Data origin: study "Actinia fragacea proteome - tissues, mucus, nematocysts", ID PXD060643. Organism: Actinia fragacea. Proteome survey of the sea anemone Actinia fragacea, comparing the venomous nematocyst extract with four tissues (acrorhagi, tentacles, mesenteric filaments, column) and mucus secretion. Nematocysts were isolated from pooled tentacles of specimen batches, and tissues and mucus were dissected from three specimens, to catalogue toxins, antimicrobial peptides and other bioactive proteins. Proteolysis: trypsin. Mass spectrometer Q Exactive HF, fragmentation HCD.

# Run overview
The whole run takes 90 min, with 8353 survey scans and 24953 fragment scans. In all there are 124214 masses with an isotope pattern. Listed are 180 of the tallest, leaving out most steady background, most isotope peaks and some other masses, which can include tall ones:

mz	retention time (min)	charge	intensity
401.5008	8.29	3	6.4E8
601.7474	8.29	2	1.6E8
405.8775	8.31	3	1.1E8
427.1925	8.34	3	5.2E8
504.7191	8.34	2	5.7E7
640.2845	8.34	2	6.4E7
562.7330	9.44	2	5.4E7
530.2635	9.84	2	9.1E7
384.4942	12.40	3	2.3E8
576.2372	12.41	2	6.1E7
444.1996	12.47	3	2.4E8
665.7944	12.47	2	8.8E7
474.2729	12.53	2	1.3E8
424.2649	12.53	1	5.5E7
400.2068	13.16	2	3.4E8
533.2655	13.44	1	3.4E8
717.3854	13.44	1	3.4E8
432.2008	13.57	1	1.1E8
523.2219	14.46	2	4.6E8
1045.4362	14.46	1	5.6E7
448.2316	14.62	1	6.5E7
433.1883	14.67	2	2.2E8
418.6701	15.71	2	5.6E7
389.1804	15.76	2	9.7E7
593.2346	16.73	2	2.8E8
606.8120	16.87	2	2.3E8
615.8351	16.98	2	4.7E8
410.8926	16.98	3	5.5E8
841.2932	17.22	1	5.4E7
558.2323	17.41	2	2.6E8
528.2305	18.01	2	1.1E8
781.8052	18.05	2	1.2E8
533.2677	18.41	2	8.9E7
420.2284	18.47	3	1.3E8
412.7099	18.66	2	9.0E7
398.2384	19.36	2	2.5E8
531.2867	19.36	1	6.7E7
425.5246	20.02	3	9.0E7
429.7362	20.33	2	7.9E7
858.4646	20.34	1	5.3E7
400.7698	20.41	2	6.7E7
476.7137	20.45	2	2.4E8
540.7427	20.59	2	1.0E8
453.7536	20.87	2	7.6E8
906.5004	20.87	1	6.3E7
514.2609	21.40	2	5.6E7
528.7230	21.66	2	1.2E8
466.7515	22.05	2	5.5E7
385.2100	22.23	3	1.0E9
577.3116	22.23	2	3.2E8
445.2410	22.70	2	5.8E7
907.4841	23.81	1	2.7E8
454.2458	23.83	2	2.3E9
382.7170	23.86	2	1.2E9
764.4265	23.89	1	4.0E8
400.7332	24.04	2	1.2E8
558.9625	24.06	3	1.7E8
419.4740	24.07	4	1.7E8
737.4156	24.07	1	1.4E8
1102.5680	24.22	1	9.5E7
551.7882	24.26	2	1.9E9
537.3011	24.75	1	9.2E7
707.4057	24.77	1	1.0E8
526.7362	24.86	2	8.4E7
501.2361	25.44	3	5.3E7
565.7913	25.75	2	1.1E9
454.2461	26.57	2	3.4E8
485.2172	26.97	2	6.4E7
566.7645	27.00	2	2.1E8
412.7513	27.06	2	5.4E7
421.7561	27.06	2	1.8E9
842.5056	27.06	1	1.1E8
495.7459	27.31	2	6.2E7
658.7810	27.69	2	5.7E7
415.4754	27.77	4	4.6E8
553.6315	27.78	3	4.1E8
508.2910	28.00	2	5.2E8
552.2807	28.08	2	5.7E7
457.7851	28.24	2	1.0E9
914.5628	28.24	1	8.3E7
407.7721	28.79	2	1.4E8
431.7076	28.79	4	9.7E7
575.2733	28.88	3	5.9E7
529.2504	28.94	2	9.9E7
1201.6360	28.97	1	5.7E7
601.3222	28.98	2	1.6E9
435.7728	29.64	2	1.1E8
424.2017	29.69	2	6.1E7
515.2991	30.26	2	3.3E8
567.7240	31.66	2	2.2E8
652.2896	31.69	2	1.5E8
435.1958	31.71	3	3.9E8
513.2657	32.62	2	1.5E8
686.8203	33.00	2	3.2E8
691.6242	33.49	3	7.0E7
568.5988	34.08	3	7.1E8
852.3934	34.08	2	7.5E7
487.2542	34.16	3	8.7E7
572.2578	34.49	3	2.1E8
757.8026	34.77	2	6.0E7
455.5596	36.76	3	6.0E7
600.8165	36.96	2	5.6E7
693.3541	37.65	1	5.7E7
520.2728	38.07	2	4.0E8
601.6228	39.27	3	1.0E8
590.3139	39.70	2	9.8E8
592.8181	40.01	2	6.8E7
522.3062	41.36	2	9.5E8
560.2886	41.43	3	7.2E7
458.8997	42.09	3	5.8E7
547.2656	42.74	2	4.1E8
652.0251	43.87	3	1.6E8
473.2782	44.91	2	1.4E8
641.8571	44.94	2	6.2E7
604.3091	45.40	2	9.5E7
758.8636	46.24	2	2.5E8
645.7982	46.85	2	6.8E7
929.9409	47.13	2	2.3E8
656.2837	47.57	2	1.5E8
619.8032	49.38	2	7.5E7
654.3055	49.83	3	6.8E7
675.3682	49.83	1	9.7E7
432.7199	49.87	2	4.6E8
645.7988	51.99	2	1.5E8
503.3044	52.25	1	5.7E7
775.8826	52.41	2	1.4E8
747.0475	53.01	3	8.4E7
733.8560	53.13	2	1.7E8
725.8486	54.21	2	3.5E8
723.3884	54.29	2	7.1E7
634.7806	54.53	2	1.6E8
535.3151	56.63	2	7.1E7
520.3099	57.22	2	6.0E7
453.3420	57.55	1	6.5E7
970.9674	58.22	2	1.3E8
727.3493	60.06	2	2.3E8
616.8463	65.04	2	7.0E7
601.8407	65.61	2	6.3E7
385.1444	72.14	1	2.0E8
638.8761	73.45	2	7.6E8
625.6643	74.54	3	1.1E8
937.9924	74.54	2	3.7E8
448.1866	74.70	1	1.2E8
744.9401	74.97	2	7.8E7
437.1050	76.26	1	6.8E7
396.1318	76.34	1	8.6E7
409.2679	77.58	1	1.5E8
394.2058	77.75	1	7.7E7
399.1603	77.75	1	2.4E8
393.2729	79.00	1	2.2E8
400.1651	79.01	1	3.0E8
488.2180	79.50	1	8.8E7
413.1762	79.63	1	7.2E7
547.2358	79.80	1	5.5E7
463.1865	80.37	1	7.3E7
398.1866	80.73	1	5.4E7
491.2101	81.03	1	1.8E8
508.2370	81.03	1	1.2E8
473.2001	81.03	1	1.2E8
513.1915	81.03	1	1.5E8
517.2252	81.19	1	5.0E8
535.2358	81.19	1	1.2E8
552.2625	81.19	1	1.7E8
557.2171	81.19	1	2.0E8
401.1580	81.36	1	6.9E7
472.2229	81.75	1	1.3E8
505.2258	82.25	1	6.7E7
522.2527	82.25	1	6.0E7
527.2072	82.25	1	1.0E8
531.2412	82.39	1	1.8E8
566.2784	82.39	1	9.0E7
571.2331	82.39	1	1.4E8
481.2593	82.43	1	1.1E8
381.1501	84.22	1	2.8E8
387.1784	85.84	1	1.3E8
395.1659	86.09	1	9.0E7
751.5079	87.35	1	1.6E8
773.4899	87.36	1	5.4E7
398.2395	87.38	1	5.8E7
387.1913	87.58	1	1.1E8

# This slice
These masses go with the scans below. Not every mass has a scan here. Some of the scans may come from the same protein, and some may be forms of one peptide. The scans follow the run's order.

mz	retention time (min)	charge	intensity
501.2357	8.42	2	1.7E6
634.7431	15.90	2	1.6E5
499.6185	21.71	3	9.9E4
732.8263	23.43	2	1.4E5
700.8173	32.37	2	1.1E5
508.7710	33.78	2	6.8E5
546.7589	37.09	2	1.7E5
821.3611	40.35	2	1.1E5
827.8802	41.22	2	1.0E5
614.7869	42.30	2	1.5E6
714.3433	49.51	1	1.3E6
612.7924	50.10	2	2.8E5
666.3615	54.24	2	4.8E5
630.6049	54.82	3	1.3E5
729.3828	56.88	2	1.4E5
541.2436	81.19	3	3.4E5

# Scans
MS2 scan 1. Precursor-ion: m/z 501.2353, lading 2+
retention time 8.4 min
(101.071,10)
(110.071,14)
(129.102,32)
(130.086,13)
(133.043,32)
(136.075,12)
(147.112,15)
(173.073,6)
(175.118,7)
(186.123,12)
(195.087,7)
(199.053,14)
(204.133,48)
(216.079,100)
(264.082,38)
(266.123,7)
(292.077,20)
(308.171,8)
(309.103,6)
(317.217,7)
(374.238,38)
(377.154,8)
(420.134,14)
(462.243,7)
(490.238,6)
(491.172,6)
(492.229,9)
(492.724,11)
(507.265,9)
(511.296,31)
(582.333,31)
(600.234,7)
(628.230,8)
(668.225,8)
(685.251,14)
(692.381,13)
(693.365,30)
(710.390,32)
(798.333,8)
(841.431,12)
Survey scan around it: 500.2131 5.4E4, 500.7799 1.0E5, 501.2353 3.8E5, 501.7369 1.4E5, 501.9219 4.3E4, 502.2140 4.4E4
Match: C[+57.0215]MQAHGIGK
P(correct): 99%
Protein: Failed axon connections homolog (LOC116292858, A0A6P8HM51, Actinia tenebrosa)
Fragment matches: y1 = 147.112; y2 = 204.133; y3 = 317.217; y4 = 374.238; y5 = 511.296; y6 = 582.333; y7 = 710.390; y8 = 841.431; b2 = 292.077; b3 = 420.134; b4 = 491.172; b5 = 628.230; b6 = 685.251; b7 = 798.333; y1-H2O = 129.102; y1-NH3 = 130.086; y2-H2O = 186.123; y7-NH3 = 693.365; b6-NH3 = 668.225; a1 = 133.043; a2 = 264.082; a5 = 600.234; prec-H2O++ = 492.229; prec-NH3++ = 492.724; internal HG = 195.087; internal AHG = 266.123; internal HGI = 308.171; immonium Q = 101.071; immonium H = 110.071

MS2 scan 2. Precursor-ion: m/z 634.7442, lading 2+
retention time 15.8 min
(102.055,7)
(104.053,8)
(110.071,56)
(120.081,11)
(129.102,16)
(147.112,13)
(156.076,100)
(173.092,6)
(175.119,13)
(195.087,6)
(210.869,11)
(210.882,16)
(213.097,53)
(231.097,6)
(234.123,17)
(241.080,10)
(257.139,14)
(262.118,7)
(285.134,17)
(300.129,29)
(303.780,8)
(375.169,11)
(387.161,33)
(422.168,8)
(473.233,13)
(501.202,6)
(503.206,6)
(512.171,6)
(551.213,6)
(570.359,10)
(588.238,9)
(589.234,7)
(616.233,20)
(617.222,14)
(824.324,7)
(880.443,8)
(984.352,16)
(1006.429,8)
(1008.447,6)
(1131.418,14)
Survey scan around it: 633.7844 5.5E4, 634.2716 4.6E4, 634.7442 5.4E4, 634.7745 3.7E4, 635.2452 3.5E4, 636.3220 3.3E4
Match: HFC[+57.0215]C[+57.0215]LEC[+57.0215]DK
P(correct): 99%
Protein: Testin-like isoform X1 (LOC116301239, A0A6P8IH80, Actinia tenebrosa)
Fragment matches: y1 = 147.112; y3 = 422.168; y4 = 551.213; y6 = 824.324; y7 = 984.352; y8 = 1131.418; b2 = 285.134; y1-H2O = 129.102; a2 = 257.139; immonium E = 102.055; immonium H = 110.071; immonium F = 120.081

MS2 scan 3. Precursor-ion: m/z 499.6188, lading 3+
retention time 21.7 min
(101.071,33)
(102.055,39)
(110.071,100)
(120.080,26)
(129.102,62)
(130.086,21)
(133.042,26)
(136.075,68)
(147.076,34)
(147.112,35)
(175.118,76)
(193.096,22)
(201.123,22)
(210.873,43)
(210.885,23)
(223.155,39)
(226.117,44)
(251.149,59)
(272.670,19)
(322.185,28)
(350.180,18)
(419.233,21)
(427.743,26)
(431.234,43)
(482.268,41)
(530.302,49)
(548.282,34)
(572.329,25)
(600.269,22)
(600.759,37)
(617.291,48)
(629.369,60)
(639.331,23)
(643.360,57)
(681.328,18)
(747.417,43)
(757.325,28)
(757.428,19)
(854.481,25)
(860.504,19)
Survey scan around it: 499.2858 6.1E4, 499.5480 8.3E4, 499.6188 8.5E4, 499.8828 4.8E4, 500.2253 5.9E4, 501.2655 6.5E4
Match: HIHALAPQVVNAAR
P(correct): 99%
Protein: Catenin alpha-2-like (LOC116299831, A0A6P8IB19, Actinia tenebrosa)
Fragment matches: y1 = 175.118; y4 = 431.234; y5 = 530.302; y6 = 629.369; y7 = 757.428; y8 = 854.481; y8++ = 427.743; b2 = 251.149; b5 = 572.329; b6 = 643.360; b6++ = 322.185; y8-NH3++ = 419.233; a2 = 223.155; internal PQ = 226.117; immonium Q = 101.071; immonium H = 110.071

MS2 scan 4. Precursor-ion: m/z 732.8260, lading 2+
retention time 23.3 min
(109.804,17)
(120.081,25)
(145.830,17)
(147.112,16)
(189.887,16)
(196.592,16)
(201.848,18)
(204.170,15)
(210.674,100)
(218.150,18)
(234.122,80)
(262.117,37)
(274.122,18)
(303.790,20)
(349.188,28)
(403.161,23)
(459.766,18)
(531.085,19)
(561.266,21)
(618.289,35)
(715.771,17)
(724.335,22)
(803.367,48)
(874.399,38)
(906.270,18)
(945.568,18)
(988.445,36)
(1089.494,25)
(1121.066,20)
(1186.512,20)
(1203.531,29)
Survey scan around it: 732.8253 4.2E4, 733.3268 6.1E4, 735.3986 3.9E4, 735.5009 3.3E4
Match: NFNTNAGQGPDMAK
P(correct): 99%
Protein: Catenin alpha-2-like (LOC116299831, A0A6P8IB19, Actinia tenebrosa)
Fragment matches: y1 = 147.112; y2 = 218.150; y3 = 349.188; y5 = 561.266; y6 = 618.289; y8 = 803.367; y9 = 874.399; y10 = 988.445; y11 = 1089.494; y12 = 1203.531; b2 = 262.117; y12-NH3 = 1186.512; a2 = 234.122; immonium F = 120.081

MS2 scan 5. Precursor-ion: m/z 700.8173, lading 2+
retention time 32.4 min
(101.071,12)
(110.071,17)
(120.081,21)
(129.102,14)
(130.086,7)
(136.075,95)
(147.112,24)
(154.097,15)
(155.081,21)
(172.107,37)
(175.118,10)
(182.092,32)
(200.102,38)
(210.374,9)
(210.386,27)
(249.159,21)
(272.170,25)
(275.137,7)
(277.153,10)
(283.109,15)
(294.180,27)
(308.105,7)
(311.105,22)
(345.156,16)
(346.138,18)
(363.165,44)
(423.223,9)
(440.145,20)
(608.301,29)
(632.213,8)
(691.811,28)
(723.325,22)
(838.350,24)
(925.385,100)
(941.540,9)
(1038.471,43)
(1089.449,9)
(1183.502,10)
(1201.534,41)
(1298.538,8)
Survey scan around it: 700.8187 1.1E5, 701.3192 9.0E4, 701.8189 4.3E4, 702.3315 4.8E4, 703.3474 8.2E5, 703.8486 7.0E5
Match: unknown

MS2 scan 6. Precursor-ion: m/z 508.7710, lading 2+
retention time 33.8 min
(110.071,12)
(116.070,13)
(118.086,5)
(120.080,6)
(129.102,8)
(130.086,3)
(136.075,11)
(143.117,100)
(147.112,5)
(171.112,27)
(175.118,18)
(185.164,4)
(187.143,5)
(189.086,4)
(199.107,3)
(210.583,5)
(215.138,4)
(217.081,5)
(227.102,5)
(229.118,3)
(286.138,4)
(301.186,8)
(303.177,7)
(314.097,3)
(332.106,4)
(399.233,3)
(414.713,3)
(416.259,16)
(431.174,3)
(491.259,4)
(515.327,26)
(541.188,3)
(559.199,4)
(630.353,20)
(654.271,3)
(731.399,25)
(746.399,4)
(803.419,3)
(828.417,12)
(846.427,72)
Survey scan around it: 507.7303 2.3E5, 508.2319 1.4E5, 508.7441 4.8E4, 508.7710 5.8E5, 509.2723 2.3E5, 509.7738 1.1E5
Match: GIDTDVLQR
P(correct): 99%
Protein: Metalloendopeptidase (LOC116298854, A0A6P8ID79, Actinia tenebrosa)
Fragment matches: y1 = 175.118; y2 = 303.177; y3 = 416.259; y4 = 515.327; y5 = 630.353; y6 = 731.399; y7 = 846.427; b2 = 171.112; b3 = 286.138; y3-NH3 = 399.233; y7-H2O = 828.417; y7-H2O++ = 414.713; a2 = 143.117; internal DT-CO = 189.086; internal DT = 217.081; internal ID = 229.118; internal DTD-H2O = 314.097; internal DTD = 332.106; internal DTDV = 431.174

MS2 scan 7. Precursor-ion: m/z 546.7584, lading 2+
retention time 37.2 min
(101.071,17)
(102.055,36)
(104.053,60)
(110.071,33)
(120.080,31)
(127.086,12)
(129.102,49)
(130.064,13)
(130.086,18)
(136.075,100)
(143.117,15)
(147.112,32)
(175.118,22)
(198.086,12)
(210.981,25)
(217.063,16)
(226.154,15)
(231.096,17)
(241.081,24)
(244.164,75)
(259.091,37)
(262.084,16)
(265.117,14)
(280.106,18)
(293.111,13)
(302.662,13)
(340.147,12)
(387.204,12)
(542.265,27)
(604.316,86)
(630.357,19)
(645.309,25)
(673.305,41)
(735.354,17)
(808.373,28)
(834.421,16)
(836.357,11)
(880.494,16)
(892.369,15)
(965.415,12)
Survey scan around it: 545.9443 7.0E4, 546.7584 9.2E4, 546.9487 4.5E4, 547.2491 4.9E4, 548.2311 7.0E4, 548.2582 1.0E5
Match: EEVMPNFAR
P(correct): 98%
Protein: Catenin alpha-2-like (LOC116299831, A0A6P8IB19, Actinia tenebrosa)
Fragment matches: y1 = 175.118; y5 = 604.316; y5++ = 302.662; y6 = 735.354; y7 = 834.421; b2 = 259.091; b2-H2O = 241.081; b3-H2O = 340.147; a1 = 102.055; a2 = 231.096; immonium M = 104.053; immonium F = 120.080

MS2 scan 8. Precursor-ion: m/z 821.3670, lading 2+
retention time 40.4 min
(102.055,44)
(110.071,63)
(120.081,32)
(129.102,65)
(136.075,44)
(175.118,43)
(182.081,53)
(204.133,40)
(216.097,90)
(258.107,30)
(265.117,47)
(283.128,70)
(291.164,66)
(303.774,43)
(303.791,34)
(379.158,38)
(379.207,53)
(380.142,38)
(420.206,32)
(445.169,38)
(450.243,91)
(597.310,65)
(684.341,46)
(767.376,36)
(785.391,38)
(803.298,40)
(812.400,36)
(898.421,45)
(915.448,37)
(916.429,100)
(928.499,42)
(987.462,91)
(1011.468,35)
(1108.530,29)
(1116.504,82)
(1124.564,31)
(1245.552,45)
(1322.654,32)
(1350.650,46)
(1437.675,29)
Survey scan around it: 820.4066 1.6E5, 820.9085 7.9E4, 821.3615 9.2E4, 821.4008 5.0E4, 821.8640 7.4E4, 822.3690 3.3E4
Match: AVAHAFSTMAEENTY
P(correct): 90%
Protein: Failed axon connections homolog (LOC116292858, A0A6P8HM51, Actinia tenebrosa)
Fragment matches: y1 = 182.081; y2 = 283.128; b4 = 379.207; b5 = 450.243; b6 = 597.310; b7 = 684.341; b8 = 785.391; b9 = 916.429; b10 = 987.462; b11 = 1116.504; b12 = 1245.552; y2-H2O = 265.117; y3-H2O = 379.158; y3-NH3 = 380.142; b8-H2O = 767.376; b9-H2O = 898.421; internal NT = 216.097; immonium E = 102.055; immonium H = 110.071; immonium F = 120.081; immonium Y = 136.075

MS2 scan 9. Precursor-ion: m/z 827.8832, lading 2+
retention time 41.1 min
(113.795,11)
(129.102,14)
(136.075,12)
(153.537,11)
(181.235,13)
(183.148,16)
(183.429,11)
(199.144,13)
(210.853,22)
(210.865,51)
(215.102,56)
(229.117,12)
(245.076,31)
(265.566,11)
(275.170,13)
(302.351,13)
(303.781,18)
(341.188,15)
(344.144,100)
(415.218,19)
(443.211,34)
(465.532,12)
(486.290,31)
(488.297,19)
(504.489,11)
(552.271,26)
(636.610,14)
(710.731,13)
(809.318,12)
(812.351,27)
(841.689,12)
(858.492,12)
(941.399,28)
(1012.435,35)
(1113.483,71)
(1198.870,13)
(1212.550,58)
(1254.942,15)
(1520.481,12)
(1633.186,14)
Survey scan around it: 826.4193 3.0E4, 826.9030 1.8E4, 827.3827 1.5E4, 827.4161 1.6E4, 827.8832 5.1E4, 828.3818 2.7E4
Match: VDEVVTAEMENYQK
P(correct): 99%
Protein: Catenin alpha-2-like (LOC116299831, A0A6P8IB19, Actinia tenebrosa)
Fragment matches: y2 = 275.170; y4 = 552.271; y6 = 812.351; y7 = 941.399; y8 = 1012.435; y9 = 1113.483; y10 = 1212.550; b2 = 215.102; b3 = 344.144; b4 = 443.211; y1-H2O = 129.102; a4 = 415.218; internal VV = 199.144; internal EV = 229.117; internal DE = 245.076; immonium Y = 136.075

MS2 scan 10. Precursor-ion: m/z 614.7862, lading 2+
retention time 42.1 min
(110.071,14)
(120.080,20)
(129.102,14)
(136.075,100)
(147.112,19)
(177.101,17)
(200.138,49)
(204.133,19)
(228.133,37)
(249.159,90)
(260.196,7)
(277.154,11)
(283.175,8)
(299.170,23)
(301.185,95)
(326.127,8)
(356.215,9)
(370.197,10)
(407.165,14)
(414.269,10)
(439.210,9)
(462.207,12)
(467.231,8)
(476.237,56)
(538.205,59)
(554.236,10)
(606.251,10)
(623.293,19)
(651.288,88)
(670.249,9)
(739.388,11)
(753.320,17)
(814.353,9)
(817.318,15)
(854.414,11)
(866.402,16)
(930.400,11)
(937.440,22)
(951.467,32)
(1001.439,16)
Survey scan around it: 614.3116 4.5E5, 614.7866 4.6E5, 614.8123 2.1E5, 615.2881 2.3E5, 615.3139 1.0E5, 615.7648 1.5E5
Match: NLALFC[+57.0215]DTM[+15.9949]K
P(correct): 99%
Protein: Failed axon connections homolog (LOC116292858, A0A6P8HM51, Actinia tenebrosa)
Fragment matches: y1 = 147.112; y5 = 670.249; y6 = 817.318; y7 = 930.400; y8 = 1001.439; b2 = 228.133; b3 = 299.170; y1-H2O = 129.102; y5-CH4SO = 606.251; y6-CH4SO = 753.320; y7-CH4SO = 866.402; y8-CH4SO = 937.440; a2 = 200.138; immonium F = 120.080

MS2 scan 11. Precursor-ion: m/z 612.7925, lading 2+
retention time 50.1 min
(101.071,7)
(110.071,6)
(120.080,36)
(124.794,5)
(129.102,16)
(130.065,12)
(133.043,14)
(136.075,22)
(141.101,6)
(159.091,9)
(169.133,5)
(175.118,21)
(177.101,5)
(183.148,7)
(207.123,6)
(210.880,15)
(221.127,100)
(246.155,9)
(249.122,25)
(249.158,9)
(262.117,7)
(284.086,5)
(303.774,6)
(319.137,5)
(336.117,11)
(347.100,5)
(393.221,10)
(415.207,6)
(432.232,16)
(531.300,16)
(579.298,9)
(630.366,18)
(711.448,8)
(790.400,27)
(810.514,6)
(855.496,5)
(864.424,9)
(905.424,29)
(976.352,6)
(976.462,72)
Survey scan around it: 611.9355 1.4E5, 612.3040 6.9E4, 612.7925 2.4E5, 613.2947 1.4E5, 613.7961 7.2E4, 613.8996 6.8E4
Match: TFADC[+57.0215]VVWAR
P(correct): 99%
Protein: E1 ubiquitin-activating enzyme (LOC116294644, A0A6P8HP33, Actinia tenebrosa)
Fragment matches: y1 = 175.118; y2 = 246.155; y3 = 432.232; y4 = 531.300; y5 = 630.366; y6 = 790.400; y7 = 905.424; y8 = 976.462; b2 = 249.122; y3-NH3 = 415.207; a2 = 221.127; internal ADC[+57.0215] = 347.100; immonium F = 120.080; immonium C(cam) = 133.043; immonium W = 159.091

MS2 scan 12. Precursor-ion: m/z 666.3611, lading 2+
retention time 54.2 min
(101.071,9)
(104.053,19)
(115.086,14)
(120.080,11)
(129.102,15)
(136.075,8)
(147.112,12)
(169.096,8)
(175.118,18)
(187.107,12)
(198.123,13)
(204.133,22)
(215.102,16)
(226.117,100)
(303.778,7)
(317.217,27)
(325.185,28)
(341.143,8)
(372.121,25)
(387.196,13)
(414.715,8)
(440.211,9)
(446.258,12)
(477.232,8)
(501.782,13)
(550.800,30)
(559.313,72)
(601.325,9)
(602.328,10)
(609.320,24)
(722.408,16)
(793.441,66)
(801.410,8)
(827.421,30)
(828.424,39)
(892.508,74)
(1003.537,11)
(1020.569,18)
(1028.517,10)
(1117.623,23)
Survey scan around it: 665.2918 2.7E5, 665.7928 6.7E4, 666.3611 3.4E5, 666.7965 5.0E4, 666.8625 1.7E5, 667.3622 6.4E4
Match: VDPQVALYELGK
P(correct): 99%
Protein: Uncharacterized protein LOC116293699 (LOC116293699, A0A6P8HKW3, Actinia tenebrosa)
Fragment matches: y1 = 147.112; y2 = 204.133; y3 = 317.217; y4 = 446.258; y5 = 609.320; y6 = 722.408; y7 = 793.441; y8 = 892.508; y9 = 1020.569; y10 = 1117.623; y10++ = 559.313; b2 = 215.102; b4 = 440.211; y1-H2O = 129.102; y9-NH3 = 1003.537; y9-H2O++ = 501.782; y10-NH3++ = 550.800; a2 = 187.107; internal PQ-CO = 198.123; internal PQ = 226.117; internal PQV = 325.185; internal DPQ = 341.143; internal ALYE = 477.232; immonium Q = 101.071; immonium Y = 136.075

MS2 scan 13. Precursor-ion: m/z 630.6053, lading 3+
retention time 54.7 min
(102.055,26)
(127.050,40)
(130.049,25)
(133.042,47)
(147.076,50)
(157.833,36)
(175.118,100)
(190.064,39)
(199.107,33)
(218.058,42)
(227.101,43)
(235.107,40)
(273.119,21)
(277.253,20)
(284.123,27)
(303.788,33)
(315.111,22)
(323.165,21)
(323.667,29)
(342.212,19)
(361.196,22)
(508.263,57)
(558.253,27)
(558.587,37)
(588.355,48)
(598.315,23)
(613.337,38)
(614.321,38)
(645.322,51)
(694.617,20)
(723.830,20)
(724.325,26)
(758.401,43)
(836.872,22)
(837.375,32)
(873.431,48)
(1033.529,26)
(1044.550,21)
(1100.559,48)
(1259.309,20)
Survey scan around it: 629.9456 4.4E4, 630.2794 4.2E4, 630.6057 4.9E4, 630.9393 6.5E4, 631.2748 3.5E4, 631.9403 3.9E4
Match: C[+57.0215]GPEGC[+57.0215]EGGLDLHFWR
P(correct): 99%
Protein: Testin-like isoform X1 (LOC116301239, A0A6P8IH80, Actinia tenebrosa)
Fragment matches: y1 = 175.118; y2 = 361.196; y3 = 508.263; y4 = 645.322; y4++ = 323.165; y5 = 758.401; y6 = 873.431; y9 = 1100.559; y12++ = 723.830; y14++ = 836.872; y14+++ = 558.253; b2 = 218.058; b3 = 315.111; a1 = 133.042; a2 = 190.064; internal PE-CO = 199.107; internal PE = 227.101; internal GPE = 284.123; immonium E = 102.055; y14+++ isotope = 558.587; y12++ isotope = 724.325; y14++ isotope = 837.375

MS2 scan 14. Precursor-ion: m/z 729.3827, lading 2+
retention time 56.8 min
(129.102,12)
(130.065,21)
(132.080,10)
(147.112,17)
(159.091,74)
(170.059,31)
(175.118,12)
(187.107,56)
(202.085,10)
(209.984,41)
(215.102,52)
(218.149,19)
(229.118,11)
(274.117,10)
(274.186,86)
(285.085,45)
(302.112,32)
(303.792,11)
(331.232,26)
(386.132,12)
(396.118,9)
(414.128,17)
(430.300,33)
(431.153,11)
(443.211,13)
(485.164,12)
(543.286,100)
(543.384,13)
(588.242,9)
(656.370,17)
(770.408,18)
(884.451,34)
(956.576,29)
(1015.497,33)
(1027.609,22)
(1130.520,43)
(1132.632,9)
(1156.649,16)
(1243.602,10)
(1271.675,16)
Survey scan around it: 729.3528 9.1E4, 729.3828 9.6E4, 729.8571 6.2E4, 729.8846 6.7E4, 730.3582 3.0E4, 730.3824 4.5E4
Match: WDEAGNEIIVLAK
P(correct): 99%
Protein: Catenin alpha-2-like (LOC116299831, A0A6P8IB19, Actinia tenebrosa)
Fragment matches: y1 = 147.112; y2 = 218.149; y3 = 331.232; y4 = 430.300; y5 = 543.384; y9 = 956.576; y10 = 1027.609; y11 = 1156.649; y12 = 1271.675; b2 = 302.112; b3 = 431.153; y1-H2O = 129.102; a2 = 274.117; immonium W = 159.091

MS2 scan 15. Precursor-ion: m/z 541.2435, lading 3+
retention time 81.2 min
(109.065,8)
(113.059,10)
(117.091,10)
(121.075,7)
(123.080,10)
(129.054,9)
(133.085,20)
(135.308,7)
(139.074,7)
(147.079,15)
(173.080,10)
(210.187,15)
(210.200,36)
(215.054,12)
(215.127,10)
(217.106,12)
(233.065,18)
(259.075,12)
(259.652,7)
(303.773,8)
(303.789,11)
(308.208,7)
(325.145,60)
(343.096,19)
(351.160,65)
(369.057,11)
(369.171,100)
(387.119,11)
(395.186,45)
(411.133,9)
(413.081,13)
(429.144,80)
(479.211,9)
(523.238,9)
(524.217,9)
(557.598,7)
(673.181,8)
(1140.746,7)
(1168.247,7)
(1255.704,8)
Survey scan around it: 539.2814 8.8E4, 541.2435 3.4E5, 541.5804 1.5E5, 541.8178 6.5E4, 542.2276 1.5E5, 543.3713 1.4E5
Match: unassigned

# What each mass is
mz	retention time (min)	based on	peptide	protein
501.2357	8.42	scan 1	C[+57.0215]MQAHGIGK	Failed axon connections homolog (A0A6P8HM51)
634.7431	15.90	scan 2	HFC[+57.0215]C[+57.0215]LEC[+57.0215]DK	Testin-like isoform X1 (A0A6P8IH80)
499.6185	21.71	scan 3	HIHALAPQVVNAAR	Catenin alpha-2-like (A0A6P8IB19)
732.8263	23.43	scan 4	NFNTNAGQGPDMAK	Catenin alpha-2-like (A0A6P8IB19)
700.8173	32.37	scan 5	unlabelled	-
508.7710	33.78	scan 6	GIDTDVLQR	Metalloendopeptidase (A0A6P8ID79)
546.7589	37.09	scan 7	EEVMPNFAR	Catenin alpha-2-like (A0A6P8IB19)
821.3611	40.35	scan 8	AVAHAFSTMAEENTY	Failed axon connections homolog (A0A6P8HM51)
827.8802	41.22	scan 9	VDEVVTAEMENYQK	Catenin alpha-2-like (A0A6P8IB19)
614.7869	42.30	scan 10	NLALFC[+57.0215]DTM[+15.9949]K	Failed axon connections homolog (A0A6P8HM51)
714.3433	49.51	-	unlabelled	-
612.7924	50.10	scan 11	TFADC[+57.0215]VVWAR	E1 ubiquitin-activating enzyme (A0A6P8HP33)
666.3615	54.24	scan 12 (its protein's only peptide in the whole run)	VDPQVALYELGK	Uncharacterized protein LOC116293699 (A0A6P8HKW3) (rests on one peptide)
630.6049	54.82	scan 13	C[+57.0215]GPEGC[+57.0215]EGGLDLHFWR	Testin-like isoform X1 (A0A6P8IH80)
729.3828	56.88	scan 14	WDEAGNEIIVLAK	Catenin alpha-2-like (A0A6P8IB19)
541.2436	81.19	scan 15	unlabelled	-

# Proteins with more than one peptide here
- Scans 1, 8 and 10: 3 peptides of Failed axon connections homolog (LOC116292858, A0A6P8HM51, Actinia tenebrosa). These scans cover residues 151-165, 206-214 and 279-288 of its 402 residues.
- Scans 2 and 13: 2 peptides of Testin-like isoform X1 (LOC116301239, A0A6P8IH80, Actinia tenebrosa). These scans cover residues 35-50 and 294-302 of its 393 residues.
- Scans 3, 4, 7, 9 and 14: 5 peptides of Catenin alpha-2-like (LOC116299831, A0A6P8IB19, Actinia tenebrosa). These scans cover residues 463-476, 559-572, 588-596, 730-743 and 1069-1081 of its 1272 residues.